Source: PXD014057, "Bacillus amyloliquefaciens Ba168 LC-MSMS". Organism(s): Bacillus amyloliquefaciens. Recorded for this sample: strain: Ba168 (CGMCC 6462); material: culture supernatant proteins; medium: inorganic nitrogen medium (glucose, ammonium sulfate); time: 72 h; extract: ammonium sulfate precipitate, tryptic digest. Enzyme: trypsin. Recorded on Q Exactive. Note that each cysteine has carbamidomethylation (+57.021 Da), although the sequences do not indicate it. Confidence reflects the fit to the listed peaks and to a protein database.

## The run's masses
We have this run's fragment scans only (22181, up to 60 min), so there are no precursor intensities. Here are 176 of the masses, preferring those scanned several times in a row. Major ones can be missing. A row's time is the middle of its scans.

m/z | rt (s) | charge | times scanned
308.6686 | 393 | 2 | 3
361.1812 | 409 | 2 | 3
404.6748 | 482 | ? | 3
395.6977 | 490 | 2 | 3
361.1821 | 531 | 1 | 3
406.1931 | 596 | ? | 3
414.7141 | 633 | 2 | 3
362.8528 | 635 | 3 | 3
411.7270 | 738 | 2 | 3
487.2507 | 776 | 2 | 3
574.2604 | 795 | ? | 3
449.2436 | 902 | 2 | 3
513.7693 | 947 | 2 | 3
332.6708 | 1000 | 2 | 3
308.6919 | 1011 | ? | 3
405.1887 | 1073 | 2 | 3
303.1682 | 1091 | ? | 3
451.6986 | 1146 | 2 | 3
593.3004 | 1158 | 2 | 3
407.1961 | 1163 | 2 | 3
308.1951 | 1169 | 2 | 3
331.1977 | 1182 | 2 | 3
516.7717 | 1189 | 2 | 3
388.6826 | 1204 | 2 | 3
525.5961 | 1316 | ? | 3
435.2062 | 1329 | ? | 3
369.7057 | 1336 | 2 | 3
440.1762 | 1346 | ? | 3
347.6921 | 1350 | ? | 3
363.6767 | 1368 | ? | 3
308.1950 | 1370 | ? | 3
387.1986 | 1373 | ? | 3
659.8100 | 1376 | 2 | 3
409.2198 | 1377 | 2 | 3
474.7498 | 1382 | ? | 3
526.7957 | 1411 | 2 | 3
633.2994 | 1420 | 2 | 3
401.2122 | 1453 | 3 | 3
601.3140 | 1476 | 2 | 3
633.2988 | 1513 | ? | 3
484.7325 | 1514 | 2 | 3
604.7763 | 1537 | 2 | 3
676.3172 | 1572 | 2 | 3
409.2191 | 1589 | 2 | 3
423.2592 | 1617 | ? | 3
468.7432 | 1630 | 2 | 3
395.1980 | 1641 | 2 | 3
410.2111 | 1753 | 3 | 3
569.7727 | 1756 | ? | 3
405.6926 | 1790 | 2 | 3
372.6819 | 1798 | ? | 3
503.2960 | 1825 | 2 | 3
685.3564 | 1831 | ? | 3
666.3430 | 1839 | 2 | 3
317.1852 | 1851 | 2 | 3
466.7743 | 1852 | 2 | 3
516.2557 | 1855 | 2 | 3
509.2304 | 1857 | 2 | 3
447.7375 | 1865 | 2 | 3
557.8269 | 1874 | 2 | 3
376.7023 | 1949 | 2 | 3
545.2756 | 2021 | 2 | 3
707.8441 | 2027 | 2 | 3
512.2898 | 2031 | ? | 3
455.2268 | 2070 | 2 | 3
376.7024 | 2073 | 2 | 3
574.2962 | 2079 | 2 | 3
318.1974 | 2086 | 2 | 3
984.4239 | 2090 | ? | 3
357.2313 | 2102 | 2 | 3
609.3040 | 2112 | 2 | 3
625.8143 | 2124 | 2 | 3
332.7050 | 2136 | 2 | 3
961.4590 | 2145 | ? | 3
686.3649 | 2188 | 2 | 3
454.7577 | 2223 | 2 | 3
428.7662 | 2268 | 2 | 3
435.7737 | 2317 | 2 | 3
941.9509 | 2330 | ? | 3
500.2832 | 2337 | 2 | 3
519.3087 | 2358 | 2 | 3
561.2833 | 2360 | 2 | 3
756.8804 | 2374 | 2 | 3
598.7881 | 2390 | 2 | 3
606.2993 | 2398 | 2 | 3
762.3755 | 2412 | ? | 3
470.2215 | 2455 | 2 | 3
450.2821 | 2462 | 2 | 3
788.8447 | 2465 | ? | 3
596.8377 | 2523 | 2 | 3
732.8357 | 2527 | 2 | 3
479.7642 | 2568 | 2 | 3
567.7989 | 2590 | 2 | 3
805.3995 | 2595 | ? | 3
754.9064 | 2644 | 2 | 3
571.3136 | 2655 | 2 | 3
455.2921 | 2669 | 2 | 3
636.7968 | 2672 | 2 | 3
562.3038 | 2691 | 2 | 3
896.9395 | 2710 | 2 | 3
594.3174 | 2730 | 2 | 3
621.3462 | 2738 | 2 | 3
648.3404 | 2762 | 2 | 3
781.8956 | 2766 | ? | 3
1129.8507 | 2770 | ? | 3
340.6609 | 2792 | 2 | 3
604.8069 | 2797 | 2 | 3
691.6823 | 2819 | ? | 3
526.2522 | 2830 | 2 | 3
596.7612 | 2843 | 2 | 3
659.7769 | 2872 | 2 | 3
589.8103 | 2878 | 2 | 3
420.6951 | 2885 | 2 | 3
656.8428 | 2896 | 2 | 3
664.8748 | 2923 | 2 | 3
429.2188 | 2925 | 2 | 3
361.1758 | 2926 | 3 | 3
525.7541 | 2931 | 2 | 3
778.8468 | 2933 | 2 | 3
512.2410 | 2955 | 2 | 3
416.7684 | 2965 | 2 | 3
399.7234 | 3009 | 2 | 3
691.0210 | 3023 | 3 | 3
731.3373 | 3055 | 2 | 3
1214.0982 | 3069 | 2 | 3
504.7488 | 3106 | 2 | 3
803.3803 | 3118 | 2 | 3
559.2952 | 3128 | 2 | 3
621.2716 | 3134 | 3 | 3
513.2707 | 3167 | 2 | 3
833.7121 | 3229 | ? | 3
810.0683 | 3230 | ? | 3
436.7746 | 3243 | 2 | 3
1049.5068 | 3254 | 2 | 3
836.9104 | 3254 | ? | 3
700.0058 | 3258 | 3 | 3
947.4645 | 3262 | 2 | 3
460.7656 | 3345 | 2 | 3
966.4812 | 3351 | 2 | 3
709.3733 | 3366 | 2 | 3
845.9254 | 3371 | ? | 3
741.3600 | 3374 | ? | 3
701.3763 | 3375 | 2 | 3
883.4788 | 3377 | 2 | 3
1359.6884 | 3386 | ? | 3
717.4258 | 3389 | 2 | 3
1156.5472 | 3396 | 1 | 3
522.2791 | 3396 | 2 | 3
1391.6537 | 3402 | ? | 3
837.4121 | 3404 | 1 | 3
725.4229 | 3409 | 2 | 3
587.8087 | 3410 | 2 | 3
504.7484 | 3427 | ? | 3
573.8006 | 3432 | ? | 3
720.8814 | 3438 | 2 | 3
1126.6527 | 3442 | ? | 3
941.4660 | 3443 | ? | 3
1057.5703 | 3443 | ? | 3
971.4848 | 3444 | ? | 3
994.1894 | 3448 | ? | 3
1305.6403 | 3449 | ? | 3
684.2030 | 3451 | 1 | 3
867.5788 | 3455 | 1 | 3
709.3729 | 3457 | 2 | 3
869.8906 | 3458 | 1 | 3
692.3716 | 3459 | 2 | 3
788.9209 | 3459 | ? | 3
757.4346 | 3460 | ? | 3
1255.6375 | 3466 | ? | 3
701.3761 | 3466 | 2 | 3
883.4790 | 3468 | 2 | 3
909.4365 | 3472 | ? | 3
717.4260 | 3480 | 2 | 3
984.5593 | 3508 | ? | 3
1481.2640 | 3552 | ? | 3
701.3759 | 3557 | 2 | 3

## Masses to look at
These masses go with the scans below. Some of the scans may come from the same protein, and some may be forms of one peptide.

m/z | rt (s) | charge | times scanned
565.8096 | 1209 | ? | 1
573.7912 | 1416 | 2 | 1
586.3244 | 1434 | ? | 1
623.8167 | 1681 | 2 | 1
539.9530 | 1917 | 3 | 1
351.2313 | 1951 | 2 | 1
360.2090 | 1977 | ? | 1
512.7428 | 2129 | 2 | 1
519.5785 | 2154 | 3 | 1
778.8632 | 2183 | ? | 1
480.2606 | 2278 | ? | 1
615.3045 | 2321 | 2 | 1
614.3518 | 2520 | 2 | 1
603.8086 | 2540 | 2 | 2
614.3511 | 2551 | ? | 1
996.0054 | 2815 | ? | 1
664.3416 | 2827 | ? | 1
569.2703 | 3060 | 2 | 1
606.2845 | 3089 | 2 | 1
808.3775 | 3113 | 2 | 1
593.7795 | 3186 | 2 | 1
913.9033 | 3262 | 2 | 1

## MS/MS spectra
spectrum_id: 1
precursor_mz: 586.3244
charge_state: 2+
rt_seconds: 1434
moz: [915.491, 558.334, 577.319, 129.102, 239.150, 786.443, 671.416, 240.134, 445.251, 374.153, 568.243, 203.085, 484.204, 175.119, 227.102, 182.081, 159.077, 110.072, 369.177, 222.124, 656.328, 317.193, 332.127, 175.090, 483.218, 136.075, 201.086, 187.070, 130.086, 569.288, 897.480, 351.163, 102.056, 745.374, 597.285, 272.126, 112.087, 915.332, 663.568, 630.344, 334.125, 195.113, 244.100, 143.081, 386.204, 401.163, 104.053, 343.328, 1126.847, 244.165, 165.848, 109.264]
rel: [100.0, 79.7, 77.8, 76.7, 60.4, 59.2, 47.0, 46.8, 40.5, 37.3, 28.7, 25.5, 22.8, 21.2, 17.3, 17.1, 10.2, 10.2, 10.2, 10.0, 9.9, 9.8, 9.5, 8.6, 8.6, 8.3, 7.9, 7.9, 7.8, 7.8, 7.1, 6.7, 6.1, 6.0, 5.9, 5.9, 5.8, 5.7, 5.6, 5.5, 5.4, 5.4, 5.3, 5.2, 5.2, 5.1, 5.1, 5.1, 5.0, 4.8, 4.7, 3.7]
Assignment: QKEDIIQAAR (prob. 99%)
Protein: ATP synthase subunit b (atpF, A0A9Q3LIP2)
Peak identities:
915.491 → y8
558.334 → y5
577.319 → prec-18^2+
239.150 → b2-18
786.443 → y7
671.416 → y6
240.134 → b2-17
445.251 → y4
484.204 → b4-17
175.119 → y1
369.177 → b3-17
317.193 → y3
483.218 → b4-18
897.480 → y8-18
102.056 → Imm-E
597.285 → b5-17
112.087 → Imm-R-17
143.081 → int AA
386.204 → b3

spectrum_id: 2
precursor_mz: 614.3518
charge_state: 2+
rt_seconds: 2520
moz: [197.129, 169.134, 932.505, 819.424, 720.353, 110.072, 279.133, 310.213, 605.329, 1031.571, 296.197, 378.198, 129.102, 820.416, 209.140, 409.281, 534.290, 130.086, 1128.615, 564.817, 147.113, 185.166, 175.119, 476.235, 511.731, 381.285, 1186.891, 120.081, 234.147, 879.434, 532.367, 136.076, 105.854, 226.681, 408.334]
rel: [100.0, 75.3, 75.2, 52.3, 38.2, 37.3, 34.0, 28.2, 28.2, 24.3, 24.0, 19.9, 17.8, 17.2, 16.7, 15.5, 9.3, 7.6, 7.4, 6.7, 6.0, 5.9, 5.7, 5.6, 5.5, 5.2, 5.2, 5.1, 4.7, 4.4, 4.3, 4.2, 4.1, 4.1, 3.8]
Assignment: VPVIVDAGVGSSK (prob. 99%)
Protein: Thiazole synthase (thiG, A0AAP3YFA3)
Peak identities:
197.129 → b2
169.134 → a2
932.505 → y10
819.424 → y9
720.353 → y8
310.213 → int PVI
605.329 → y7
1031.571 → y11
296.197 → b3
378.198 → y4
129.102 → y1-18
409.281 → b4
534.290 → y6
130.086 → y1-17
1128.615 → y12
564.817 → y12^2+
147.113 → y1
381.285 → a4
234.147 → y2

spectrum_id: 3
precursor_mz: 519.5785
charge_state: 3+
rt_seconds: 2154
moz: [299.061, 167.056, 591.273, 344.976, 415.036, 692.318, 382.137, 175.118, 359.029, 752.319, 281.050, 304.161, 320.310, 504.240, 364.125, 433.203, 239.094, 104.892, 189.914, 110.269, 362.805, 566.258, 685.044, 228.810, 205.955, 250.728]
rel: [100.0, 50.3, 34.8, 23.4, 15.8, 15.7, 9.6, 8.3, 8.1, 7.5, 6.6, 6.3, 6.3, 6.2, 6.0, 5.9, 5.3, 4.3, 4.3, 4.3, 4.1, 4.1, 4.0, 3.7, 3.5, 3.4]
Assignment: EDHIAGEITSAEER (prob. 99%)
Protein: ATP synthase subunit b (atpF, A0A9Q3LIP2)
Peak identities:
591.273 → y5
692.318 → y6
382.137 → b3
175.118 → y1
752.319 → b7
304.161 → y2
504.240 → y4
364.125 → b3-18
433.203 → y3
566.258 → b5

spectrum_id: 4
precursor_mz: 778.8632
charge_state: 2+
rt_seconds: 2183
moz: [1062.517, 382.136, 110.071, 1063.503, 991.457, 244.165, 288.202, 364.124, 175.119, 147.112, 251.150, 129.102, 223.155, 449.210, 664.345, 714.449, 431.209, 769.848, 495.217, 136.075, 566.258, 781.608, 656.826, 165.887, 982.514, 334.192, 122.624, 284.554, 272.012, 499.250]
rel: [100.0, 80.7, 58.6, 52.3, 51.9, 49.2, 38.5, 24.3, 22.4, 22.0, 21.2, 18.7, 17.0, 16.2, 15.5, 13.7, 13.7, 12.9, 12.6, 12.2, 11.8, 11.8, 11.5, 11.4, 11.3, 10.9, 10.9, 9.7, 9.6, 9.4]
The same neutral mass as scan 3, at another charge and at about the same time. The peaks in common include that scan's b3, b5 and y1.
Assignment: EDHIAGEITSAEER (prob. 90%)
Protein: ATP synthase subunit b (atpF, A0A9Q3LIP2)
Peak identities:
1062.517 → y10
382.136 → b3
110.071 → Imm-H
991.457 → y9
364.124 → b3-18
175.119 → y1
251.150 → int HI
223.155 → int HI-28
769.848 → prec-18^2+
495.217 → b4
566.258 → b5
656.826 → y12^2+

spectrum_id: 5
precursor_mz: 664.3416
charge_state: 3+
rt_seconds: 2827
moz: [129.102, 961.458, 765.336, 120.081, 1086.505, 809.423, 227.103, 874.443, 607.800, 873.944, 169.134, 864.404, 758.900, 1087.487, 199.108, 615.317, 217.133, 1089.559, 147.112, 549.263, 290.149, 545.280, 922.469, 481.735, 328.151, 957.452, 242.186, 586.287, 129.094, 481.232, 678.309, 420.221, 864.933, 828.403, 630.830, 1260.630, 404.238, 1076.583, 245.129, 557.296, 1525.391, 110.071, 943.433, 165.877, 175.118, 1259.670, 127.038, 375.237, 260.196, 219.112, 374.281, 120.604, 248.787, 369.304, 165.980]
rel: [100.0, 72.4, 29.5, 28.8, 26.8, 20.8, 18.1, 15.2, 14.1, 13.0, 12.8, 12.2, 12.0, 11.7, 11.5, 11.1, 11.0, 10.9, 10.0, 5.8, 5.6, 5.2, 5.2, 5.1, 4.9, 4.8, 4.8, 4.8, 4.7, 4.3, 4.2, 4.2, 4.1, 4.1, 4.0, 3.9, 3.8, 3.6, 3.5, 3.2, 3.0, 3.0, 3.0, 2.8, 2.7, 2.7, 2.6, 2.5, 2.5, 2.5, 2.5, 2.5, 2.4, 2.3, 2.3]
Assignment: FPETSGIGIKPVSEEGTSR (prob. 99%)
Protein: Isocitrate dehydrogenase [NADP] (BKP66_11235, A0AAP7N6T6)
Peak identities:
961.458 → y9
765.336 → y7
120.081 → Imm-F
809.423 → y16^2+
227.103 → int PE
874.443 → y17^2+ iso1
873.944 → y17^2+
864.404 → y8
758.900 → y15^2+
199.108 → int PE-28
615.317 → y18^3+
217.133 → a2
1089.559 → y10
549.263 → y5
545.280 → y10^2+
922.469 → y18^2+
481.735 → y9^2+ iso1
328.151 → int PET
242.186 → int IK
481.232 → y9^2+
678.309 → y6
420.221 → y4
864.933 → y17-18^2+
245.129 → b2
943.433 → y9-18
175.118 → y1
1259.670 → y12

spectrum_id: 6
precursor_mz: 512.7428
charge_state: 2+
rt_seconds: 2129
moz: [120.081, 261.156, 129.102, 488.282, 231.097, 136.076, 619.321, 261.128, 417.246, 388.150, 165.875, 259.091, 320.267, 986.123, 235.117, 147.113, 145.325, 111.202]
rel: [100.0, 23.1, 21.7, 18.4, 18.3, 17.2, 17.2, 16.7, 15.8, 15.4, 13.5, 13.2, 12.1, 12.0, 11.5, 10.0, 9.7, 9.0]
Assignment: EEFMAGVNK (prob. 99%)
Protein: Anthranilate synthase component 1 (trpE, A2RH49)
Peak identities:
120.081 → Imm-F
261.156 → y2
129.102 → y1-18
488.282 → y5
231.097 → a2
619.321 → y6
417.246 → y4
388.150 → b3-18
259.091 → b2
147.113 → y1

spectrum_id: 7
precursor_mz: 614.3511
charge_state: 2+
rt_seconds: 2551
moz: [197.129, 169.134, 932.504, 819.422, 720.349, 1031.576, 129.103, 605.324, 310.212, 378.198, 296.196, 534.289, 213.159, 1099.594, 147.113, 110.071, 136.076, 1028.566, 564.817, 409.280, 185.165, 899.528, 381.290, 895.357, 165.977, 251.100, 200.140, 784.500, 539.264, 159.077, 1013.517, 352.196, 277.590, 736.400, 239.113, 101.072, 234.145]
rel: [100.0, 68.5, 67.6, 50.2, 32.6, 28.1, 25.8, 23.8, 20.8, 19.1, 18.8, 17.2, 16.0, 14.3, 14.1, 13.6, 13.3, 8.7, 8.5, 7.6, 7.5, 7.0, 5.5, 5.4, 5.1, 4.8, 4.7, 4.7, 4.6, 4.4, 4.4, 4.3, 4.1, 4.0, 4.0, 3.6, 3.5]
Same precursor as scan 2. The peaks in common include scan 2's y4, y6, y7, y8, y9, y10, y11 and y12^2+.
Assignment: VPVIVDAGVGSSK (prob. 99%)
Protein: Thiazole synthase (thiG, A0AAP3YFA3)
Peak identities:
197.129 → b2
169.134 → a2
932.504 → y10
819.422 → y9
720.349 → y8
1031.576 → y11
129.103 → y1-18
605.324 → y7
310.212 → int PVI
378.198 → y4
296.196 → b3
534.289 → y6
213.159 → int VI
147.113 → y1
564.817 → y12^2+
409.280 → b4
185.165 → int VI-28
234.145 → y2

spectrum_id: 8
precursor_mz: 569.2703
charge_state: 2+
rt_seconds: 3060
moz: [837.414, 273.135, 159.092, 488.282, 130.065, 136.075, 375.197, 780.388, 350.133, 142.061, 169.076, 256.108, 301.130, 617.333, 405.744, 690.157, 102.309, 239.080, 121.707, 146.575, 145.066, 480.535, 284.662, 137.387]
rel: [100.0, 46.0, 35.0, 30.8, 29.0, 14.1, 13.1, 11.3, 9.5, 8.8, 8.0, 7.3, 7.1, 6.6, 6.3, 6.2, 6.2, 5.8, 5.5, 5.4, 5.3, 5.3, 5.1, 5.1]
Assignment: NWGYELAER (prob. 99%)
Protein: Isocitrate dehydrogenase [NADP] (BKP66_11235, A0AAP7N6T6)
Peak identities:
837.414 → y7
273.135 → a2
159.092 → Imm-W
488.282 → y4
136.075 → Imm-Y
375.197 → y3
780.388 → y6
350.133 → int GYE
301.130 → b2
617.333 → y5

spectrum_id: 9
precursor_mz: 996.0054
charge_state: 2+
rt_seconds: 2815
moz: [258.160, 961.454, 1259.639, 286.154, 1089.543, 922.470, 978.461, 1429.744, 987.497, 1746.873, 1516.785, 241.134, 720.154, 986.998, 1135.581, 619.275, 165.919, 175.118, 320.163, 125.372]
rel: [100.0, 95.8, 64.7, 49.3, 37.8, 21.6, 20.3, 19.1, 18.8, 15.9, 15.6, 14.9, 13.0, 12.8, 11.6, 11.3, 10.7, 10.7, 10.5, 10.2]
The same neutral mass as scan 5, at another charge and at about the same time. Recurring here: that scan's y1, y9, y10 and y18^2+.
Assignment: FPETSGIGIKPVSEEGTSR (prob. 99%)
Protein: Isocitrate dehydrogenase [NADP] (BKP66_11235, A0AAP7N6T6)
Peak identities:
961.454 → y9
1259.639 → y12
1089.543 → y10
922.470 → y18^2+
1429.744 → y14
987.497 → prec-17^2+
1746.873 → y17
1516.785 → y15
986.998 → prec-18^2+
619.275 → b6
175.118 → y1

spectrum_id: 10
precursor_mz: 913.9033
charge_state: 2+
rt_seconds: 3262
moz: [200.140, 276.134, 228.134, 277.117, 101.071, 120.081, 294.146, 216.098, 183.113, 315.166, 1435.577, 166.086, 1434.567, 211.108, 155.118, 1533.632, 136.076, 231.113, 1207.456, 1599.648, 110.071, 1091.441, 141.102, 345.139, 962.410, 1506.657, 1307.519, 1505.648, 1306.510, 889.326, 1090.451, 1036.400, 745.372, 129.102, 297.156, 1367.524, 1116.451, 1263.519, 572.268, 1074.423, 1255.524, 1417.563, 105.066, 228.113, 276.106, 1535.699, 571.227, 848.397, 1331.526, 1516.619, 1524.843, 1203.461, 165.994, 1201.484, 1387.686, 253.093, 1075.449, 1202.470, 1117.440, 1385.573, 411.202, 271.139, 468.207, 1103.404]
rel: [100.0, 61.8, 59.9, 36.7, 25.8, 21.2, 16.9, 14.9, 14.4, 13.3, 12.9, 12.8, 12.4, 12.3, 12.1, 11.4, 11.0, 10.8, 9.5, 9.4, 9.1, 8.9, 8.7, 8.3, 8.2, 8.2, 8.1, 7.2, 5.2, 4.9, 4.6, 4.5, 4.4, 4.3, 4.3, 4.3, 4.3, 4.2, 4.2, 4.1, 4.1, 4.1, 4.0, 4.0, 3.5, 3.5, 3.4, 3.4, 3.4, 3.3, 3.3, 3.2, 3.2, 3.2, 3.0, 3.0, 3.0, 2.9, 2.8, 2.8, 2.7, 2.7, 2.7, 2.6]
Assignment: no peptide assigned

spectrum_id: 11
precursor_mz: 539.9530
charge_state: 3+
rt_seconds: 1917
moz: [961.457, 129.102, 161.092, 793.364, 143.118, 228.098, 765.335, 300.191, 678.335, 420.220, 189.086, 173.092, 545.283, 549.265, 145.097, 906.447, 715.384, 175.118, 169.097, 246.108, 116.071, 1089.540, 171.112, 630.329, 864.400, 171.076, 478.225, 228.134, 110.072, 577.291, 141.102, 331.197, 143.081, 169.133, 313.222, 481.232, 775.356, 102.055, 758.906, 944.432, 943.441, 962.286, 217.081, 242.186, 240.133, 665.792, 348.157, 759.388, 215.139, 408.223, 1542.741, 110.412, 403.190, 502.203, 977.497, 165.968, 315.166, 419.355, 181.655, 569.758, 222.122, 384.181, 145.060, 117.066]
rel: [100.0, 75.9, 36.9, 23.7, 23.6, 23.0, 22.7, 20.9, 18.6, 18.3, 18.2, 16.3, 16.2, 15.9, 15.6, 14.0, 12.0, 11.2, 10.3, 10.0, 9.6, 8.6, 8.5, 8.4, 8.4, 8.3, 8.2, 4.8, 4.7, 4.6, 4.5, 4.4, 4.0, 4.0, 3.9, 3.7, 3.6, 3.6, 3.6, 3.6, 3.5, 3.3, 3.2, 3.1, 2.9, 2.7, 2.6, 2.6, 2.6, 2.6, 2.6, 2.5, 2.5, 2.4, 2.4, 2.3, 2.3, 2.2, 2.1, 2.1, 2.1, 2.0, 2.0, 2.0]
Compared with scan 9, this peptide measures about 373.16 Da lighter. Shared peaks include scan 9's y1, y9 and y10. Moved by the same mass: that scan's b6 to 246.108 (b3 here).
Assignment: TSGIGIKPVSEEGTSR (prob. 99%)
Protein: Isocitrate dehydrogenase [NADP] (BKP66_11235, A0AAP7N6T6)
Peak identities:
961.457 → y9
161.092 → a2
143.118 → int GI-28
228.098 → b3-18
765.335 → y7
420.220 → y4
189.086 → b2
545.283 → y10^2+
549.265 → y5
715.384 → y14^2+
175.118 → y1
246.108 → b3
1089.540 → y10
171.112 → int GI
630.329 → y12^2+
864.400 → y8
171.076 → b2-18
228.134 → int GIG
481.232 → y9^2+
102.055 → Imm-E
758.906 → y15^2+
944.432 → y9-17
943.441 → y9-18
217.081 → int SE
242.186 → int IK
403.190 → y4-17
315.166 → int SGIG
145.060 → int SG
117.066 → int SG-28

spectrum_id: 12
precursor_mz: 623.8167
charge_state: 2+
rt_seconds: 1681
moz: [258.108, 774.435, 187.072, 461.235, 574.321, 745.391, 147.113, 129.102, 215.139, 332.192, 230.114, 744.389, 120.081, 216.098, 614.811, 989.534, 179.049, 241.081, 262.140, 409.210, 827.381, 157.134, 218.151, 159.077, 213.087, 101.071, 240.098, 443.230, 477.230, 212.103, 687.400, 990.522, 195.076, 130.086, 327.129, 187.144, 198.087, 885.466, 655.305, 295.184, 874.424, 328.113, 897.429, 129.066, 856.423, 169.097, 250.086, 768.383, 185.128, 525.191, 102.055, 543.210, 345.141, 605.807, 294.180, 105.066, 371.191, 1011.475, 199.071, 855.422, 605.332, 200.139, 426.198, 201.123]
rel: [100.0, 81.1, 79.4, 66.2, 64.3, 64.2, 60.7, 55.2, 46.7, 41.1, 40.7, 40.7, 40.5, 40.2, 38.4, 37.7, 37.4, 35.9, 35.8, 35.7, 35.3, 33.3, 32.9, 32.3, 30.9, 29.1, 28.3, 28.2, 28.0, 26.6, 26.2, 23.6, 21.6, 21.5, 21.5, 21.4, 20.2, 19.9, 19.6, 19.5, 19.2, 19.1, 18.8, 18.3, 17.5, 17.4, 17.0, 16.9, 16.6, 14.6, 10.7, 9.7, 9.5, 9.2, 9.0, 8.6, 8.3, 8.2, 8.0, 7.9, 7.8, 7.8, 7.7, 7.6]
Assignment: QESQSLIENAK (prob. 99%)
Protein: ATP synthase subunit b (atpF, A0A9Q3LIP2)
Peak identities:
258.108 → b2
774.435 → y7
461.235 → y4
574.321 → y5
147.113 → y1
129.102 → y1-18
332.192 → y3
230.114 → a2
216.098 → int SQ
614.811 → prec-18^2+
989.534 → y9
241.081 → b2-17
218.151 → y2
101.071 → a1
240.098 → b2-18
443.230 → y4-18
687.400 → y6
130.086 → y1-17
327.129 → b3-18
198.087 → int SQ-18
885.466 → y8-17
655.305 → b6-18
328.113 → b3-17
897.429 → b8-18
768.383 → b7-18
102.055 → Imm-E
543.210 → b5-17
345.141 → b3
1011.475 → b9-18
200.139 → y2-18
201.123 → y2-17

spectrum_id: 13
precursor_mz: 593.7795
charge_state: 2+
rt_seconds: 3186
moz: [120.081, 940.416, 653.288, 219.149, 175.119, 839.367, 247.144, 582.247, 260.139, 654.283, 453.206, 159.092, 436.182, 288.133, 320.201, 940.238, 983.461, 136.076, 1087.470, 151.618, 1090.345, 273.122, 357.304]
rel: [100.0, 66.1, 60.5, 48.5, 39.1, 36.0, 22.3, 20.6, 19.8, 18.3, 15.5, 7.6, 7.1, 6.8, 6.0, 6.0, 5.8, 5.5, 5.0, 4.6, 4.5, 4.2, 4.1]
Assignment: VFTWAEYDR (prob. 99%)
Protein: Isocitrate dehydrogenase [NADP] (BKP66_11235, A0AAP7N6T6)
Peak identities:
120.081 → Imm-F
940.416 → y7
653.288 → y5
219.149 → a2
175.119 → y1
839.367 → y6
247.144 → b2
582.247 → y4
260.139 → int TW-28
453.206 → y3
159.092 → Imm-W
436.182 → y3-17
288.133 → int TW
136.076 → Imm-Y
273.122 → y2-17

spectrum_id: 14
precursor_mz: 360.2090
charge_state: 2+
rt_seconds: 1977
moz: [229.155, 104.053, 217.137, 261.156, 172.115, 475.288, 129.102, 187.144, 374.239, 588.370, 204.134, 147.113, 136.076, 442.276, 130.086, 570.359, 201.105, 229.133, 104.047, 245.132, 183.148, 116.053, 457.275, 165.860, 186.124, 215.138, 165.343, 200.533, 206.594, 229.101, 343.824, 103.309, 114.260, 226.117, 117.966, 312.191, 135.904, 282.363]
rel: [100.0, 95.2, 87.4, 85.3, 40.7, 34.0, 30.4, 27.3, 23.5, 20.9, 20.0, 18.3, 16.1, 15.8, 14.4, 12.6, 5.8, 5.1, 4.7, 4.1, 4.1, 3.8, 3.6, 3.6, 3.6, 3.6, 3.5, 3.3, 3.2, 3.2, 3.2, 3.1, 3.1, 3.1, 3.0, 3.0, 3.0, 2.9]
Assignment: MLTIGGK (prob. 99%)
Protein: Thiazole synthase (thiG, A0AAP3YFA3)
Peak identities:
104.053 → Imm-M
217.137 → a2
261.156 → y3
475.288 → y5
129.102 → y1-18
187.144 → int LT-28
374.239 → y4
588.370 → y6
204.134 → y2
147.113 → y1
130.086 → y1-17
570.359 → y6-18
245.132 → b2
457.275 → y5-18
186.124 → y2-18
215.138 → int LT

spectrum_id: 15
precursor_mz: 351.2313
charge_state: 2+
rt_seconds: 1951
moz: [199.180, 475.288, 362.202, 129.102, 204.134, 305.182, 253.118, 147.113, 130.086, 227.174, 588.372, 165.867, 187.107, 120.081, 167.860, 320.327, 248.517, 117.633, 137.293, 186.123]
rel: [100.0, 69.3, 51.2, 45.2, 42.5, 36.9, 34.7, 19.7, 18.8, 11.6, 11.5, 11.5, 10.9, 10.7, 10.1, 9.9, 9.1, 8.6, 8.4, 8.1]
Assignment: LLLGTGK (prob. 99%)
Protein: Thiazole synthase (thiG, A0AAP3YFA3)
Peak identities:
199.180 → a2
475.288 → y5
362.202 → y4
129.102 → y1-18
204.134 → y2
305.182 → y3
147.113 → y1
130.086 → y1-17
227.174 → b2
588.372 → y6
187.107 → y2-17
186.123 → y2-18

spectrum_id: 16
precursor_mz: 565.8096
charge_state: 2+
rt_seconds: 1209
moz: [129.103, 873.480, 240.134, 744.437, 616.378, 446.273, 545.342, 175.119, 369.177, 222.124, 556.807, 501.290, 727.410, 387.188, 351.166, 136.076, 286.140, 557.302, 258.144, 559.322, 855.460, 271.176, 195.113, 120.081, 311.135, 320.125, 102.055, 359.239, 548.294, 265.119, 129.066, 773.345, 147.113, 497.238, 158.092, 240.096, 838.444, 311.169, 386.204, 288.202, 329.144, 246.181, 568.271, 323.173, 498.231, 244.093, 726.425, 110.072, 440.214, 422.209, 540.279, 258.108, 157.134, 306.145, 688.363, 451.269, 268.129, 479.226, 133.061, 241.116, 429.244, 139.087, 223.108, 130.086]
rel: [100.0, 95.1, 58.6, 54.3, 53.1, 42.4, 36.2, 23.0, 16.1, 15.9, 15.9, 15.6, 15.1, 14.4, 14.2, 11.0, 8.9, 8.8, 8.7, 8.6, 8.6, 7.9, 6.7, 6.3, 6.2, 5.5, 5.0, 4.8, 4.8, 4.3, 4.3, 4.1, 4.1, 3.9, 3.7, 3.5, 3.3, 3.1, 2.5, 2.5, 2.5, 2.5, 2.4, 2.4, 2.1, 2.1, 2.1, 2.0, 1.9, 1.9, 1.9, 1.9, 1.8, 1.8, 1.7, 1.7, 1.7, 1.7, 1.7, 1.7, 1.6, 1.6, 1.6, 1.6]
Assignment: EKEQAVSALR (prob. 99%)
Protein: ATP synthase subunit b (atpF, A0A9Q3LIP2)
Peak identities:
873.480 → y8
240.134 → b2-18
744.437 → y7
616.378 → y6
446.273 → y4
545.342 → y5
175.119 → y1
369.177 → b3-18
556.807 → prec-18^2+
501.290 → y9^2+
727.410 → y7-17
387.188 → b3
557.302 → prec-17^2+
258.144 → b2
271.176 → y2-17
311.135 → int EQA-18
102.055 → a1
359.239 → y3
497.238 → b4-18
158.092 → y1-17
240.096 → int EQ-18
386.204 → int KEQ
288.202 → y2
329.144 → int EQA
568.271 → b5-18
726.425 → y7-18
258.108 → int EQ
241.116 → b2-17
429.244 → y4-17

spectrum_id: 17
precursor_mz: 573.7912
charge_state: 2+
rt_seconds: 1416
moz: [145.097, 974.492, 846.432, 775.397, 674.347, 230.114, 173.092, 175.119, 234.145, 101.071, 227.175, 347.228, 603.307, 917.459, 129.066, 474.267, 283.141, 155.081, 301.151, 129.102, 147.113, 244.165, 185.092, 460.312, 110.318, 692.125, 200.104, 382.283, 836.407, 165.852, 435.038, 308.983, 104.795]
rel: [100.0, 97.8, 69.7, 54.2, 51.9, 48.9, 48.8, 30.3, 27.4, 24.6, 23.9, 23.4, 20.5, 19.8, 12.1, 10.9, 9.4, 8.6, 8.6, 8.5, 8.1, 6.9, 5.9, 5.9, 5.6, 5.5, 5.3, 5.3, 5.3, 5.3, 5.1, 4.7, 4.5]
Assignment: TAGAATAEEAVR (prob. 99%)
Protein: Thiazole synthase (thiG, A0AAP3YFA3)
Peak identities:
145.097 → a2
974.492 → y10
846.432 → y8
775.397 → y7
674.347 → y6
230.114 → b3
173.092 → b2
175.119 → y1
101.071 → int AG-28
603.307 → y5
129.066 → int AG
474.267 → y4
283.141 → b4-18
155.081 → b2-18
301.151 → b4
200.104 → int AGA

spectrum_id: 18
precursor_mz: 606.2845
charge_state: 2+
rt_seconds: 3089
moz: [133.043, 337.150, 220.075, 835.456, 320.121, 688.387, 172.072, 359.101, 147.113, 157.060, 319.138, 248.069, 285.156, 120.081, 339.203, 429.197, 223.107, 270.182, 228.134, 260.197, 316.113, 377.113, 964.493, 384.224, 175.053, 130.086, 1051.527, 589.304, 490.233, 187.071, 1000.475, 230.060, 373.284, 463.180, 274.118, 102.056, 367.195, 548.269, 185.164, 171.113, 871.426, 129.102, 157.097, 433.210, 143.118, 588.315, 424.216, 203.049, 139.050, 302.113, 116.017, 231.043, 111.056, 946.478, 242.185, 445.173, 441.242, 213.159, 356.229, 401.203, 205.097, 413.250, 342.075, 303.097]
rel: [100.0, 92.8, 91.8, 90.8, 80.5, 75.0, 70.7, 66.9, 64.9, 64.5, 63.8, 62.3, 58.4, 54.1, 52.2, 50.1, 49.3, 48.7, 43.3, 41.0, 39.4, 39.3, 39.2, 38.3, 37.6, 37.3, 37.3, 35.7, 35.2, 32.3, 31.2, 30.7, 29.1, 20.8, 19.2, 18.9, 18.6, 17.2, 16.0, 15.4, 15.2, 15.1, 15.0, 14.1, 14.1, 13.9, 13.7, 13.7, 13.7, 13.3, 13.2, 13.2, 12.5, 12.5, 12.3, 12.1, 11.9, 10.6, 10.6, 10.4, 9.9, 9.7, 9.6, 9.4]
Assignment: CSEFGEELIK (prob. 99%)
Protein: Isocitrate dehydrogenase [NADP] (BKP66_11235, A0AAP7N6T6)
Peak identities:
133.043 → a1
220.075 → a2
835.456 → y7
688.387 → y6
359.101 → b3-18
147.113 → y1
248.069 → b2
120.081 → Imm-F
429.197 → int GEEL
260.197 → y2
316.113 → int GEE
377.113 → b3
964.493 → y8
130.086 → y1-17
1051.527 → y9
230.060 → b2-18
373.284 → y3
463.180 → int EFGE
102.056 → Imm-E
129.102 → y1-18
946.478 → y8-18
242.185 → y2-18

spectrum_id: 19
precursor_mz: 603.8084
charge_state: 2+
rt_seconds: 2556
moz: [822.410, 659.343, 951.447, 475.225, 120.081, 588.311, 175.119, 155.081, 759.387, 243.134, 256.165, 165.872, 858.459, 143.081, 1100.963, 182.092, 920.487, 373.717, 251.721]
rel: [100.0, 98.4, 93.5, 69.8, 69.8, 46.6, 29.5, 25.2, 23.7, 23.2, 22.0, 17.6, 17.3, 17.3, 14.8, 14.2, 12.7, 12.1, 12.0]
Assignment: AAIEYAIENGR (prob. 99%)
Protein: Isocitrate dehydrogenase [NADP] (BKP66_11235, A0AAP7N6T6)
Peak identities:
822.410 → y7
659.343 → y6
951.447 → y8
475.225 → y4
588.311 → y5
175.119 → y1
243.134 → int IE
256.165 → b3
143.081 → b2

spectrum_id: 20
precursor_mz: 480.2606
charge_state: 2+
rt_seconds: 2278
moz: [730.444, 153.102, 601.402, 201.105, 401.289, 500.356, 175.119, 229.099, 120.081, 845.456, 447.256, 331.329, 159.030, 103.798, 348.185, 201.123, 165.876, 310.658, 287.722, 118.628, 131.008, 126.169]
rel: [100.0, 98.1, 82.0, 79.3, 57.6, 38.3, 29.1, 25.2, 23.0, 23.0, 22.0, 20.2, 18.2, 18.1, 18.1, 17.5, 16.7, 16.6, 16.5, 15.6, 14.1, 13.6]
Assignment: NDETVLLR (prob. 99%)
Protein: Chemotaxis protein (BKP66_02525, A0AAP7NBQ6)
Peak identities:
730.444 → y6
601.402 → y5
401.289 → y3
500.356 → y4
175.119 → y1
201.123 → int TV

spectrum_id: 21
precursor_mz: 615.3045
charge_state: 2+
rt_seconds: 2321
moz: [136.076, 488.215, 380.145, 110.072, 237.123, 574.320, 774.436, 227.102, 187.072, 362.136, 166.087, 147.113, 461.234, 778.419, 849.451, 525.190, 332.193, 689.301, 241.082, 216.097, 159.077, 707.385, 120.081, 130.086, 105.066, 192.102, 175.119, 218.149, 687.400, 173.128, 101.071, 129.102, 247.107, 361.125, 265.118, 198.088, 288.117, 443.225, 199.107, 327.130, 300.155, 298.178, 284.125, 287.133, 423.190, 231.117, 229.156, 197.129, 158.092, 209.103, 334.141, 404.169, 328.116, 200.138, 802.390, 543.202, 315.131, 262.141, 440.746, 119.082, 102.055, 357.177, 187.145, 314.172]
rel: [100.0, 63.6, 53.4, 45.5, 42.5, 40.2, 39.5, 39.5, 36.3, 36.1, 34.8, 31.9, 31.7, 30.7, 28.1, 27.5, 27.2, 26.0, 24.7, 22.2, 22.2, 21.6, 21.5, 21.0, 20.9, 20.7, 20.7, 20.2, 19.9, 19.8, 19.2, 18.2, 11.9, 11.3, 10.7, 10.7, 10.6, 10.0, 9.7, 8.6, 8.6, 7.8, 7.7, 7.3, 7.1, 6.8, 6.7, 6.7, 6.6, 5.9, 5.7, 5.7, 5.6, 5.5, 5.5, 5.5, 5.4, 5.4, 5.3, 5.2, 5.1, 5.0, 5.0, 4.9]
Compared with scan 12, this peptide measures about 17.02 Da lighter. Shared peaks include that scan's y1, y2, y3, y4, y5, y6 and y7. Shifted by that mass: scan 12's b2 to 241.082, b3 to 328.116.
Assignment: (-17.03)-QESQSLIENAK (prob. 99%)
Protein: ATP synthase subunit b (atpF, A0A9Q3LIP2)
Peak identities:
574.320 → y5
774.436 → y7
147.113 → y1
461.234 → y4
525.190 → b5-18
332.193 → y3
241.082 → b2
130.086 → y1-17
218.149 → y2
687.400 → y6
101.071 → Imm-Q
129.102 → y1-18
443.225 → y4-18
328.116 → b3
200.138 → y2-18
543.202 → b5
315.131 → int ENA
102.055 → Imm-E
357.177 → int IEN

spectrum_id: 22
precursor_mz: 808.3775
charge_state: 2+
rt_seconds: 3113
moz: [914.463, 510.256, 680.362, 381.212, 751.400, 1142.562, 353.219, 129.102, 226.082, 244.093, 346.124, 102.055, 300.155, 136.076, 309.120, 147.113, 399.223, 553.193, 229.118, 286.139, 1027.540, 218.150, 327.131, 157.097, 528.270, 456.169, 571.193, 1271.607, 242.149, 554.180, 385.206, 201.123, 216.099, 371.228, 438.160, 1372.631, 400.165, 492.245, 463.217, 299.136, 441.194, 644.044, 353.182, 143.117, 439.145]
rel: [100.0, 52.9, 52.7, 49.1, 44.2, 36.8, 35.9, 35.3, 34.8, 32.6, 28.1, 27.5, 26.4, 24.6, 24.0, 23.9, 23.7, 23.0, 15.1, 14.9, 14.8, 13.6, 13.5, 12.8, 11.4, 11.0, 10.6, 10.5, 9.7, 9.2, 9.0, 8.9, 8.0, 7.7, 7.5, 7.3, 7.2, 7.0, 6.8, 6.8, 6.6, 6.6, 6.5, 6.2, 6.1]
Assignment: ENTEDIYAGIEYAK (prob. 99%)
Protein: Isocitrate dehydrogenase [NADP] (BKP66_11235, A0AAP7N6T6)
Peak identities:
914.463 → y8
510.256 → y4
680.362 → y6
381.212 → y3
751.400 → y7
1142.562 → y10
129.102 → y1-18
226.082 → b2-18
244.093 → b2
346.124 → int TED
102.055 → a1
300.155 → int GIE
136.076 → Imm-Y
147.113 → y1
229.118 → int DI
1027.540 → y9
218.150 → y2
327.131 → b3-18
456.169 → b4-18
571.193 → b5-18
1271.607 → y11
242.149 → int AGI
201.123 → y2-17
216.099 → a2
492.245 → y4-18
463.217 → int DIYA

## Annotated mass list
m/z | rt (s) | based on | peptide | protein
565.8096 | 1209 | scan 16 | EKEQAVSALR | atpF
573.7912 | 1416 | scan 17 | TAGAATAEEAVR | thiG
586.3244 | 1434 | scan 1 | QKEDIIQAAR | atpF
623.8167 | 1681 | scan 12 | QESQSLIENAK | atpF
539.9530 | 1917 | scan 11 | TSGIGIKPVSEEGTSR | Isocitrate dehydrogenase [NADP] (A0AAP7N6T6)
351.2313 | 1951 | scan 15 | LLLGTGK | thiG
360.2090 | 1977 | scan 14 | MLTIGGK | thiG
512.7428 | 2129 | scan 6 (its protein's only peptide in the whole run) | EEFMAGVNK | trpE (rests on one peptide)
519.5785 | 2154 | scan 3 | EDHIAGEITSAEER | atpF
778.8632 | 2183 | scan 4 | EDHIAGEITSAEER | atpF
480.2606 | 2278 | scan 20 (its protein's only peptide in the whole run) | NDETVLLR | Chemotaxis protein (A0AAP7NBQ6) (rests on one peptide)
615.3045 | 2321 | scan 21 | (-17.03)-QESQSLIENAK | atpF
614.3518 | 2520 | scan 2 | VPVIVDAGVGSSK | thiG
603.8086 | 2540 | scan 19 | AAIEYAIENGR | Isocitrate dehydrogenase [NADP] (A0AAP7N6T6)
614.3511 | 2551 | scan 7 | VPVIVDAGVGSSK | thiG
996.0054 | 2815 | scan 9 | FPETSGIGIKPVSEEGTSR | Isocitrate dehydrogenase [NADP] (A0AAP7N6T6)
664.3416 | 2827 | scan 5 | FPETSGIGIKPVSEEGTSR | Isocitrate dehydrogenase [NADP] (A0AAP7N6T6)
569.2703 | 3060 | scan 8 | NWGYELAER | Isocitrate dehydrogenase [NADP] (A0AAP7N6T6)
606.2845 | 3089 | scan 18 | CSEFGEELIK | Isocitrate dehydrogenase [NADP] (A0AAP7N6T6)
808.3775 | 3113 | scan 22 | ENTEDIYAGIEYAK | Isocitrate dehydrogenase [NADP] (A0AAP7N6T6)
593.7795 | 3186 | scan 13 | VFTWAEYDR | Isocitrate dehydrogenase [NADP] (A0AAP7N6T6)
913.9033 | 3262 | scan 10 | unassigned | -

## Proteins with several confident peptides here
- Scans 1, 3, 4, 12, 16 and 21: 4 peptides of ATP synthase subunit b (atpF, A0A9Q3LIP2). These scans cover residues 47-60, 80-90, 96-105 and 122-131 of its 170 residues.
- Scans 2, 7, 14, 15 and 17: 4 peptides of Thiazole synthase (thiG, A0AAP3YFA3). These scans cover residues 3-9, 15-21, 72-83 and 179-191 of its 256 residues.
- Scans 5, 8, 9, 11, 13, 18, 19 and 22: 7 peptides of Isocitrate dehydrogenase [NADP] (BKP66_11235, A0AAP7N6T6). These scans cover residues 145-158, 181-199, 203-213, 234-242, 248-256 and 411-420 of its 423 residues.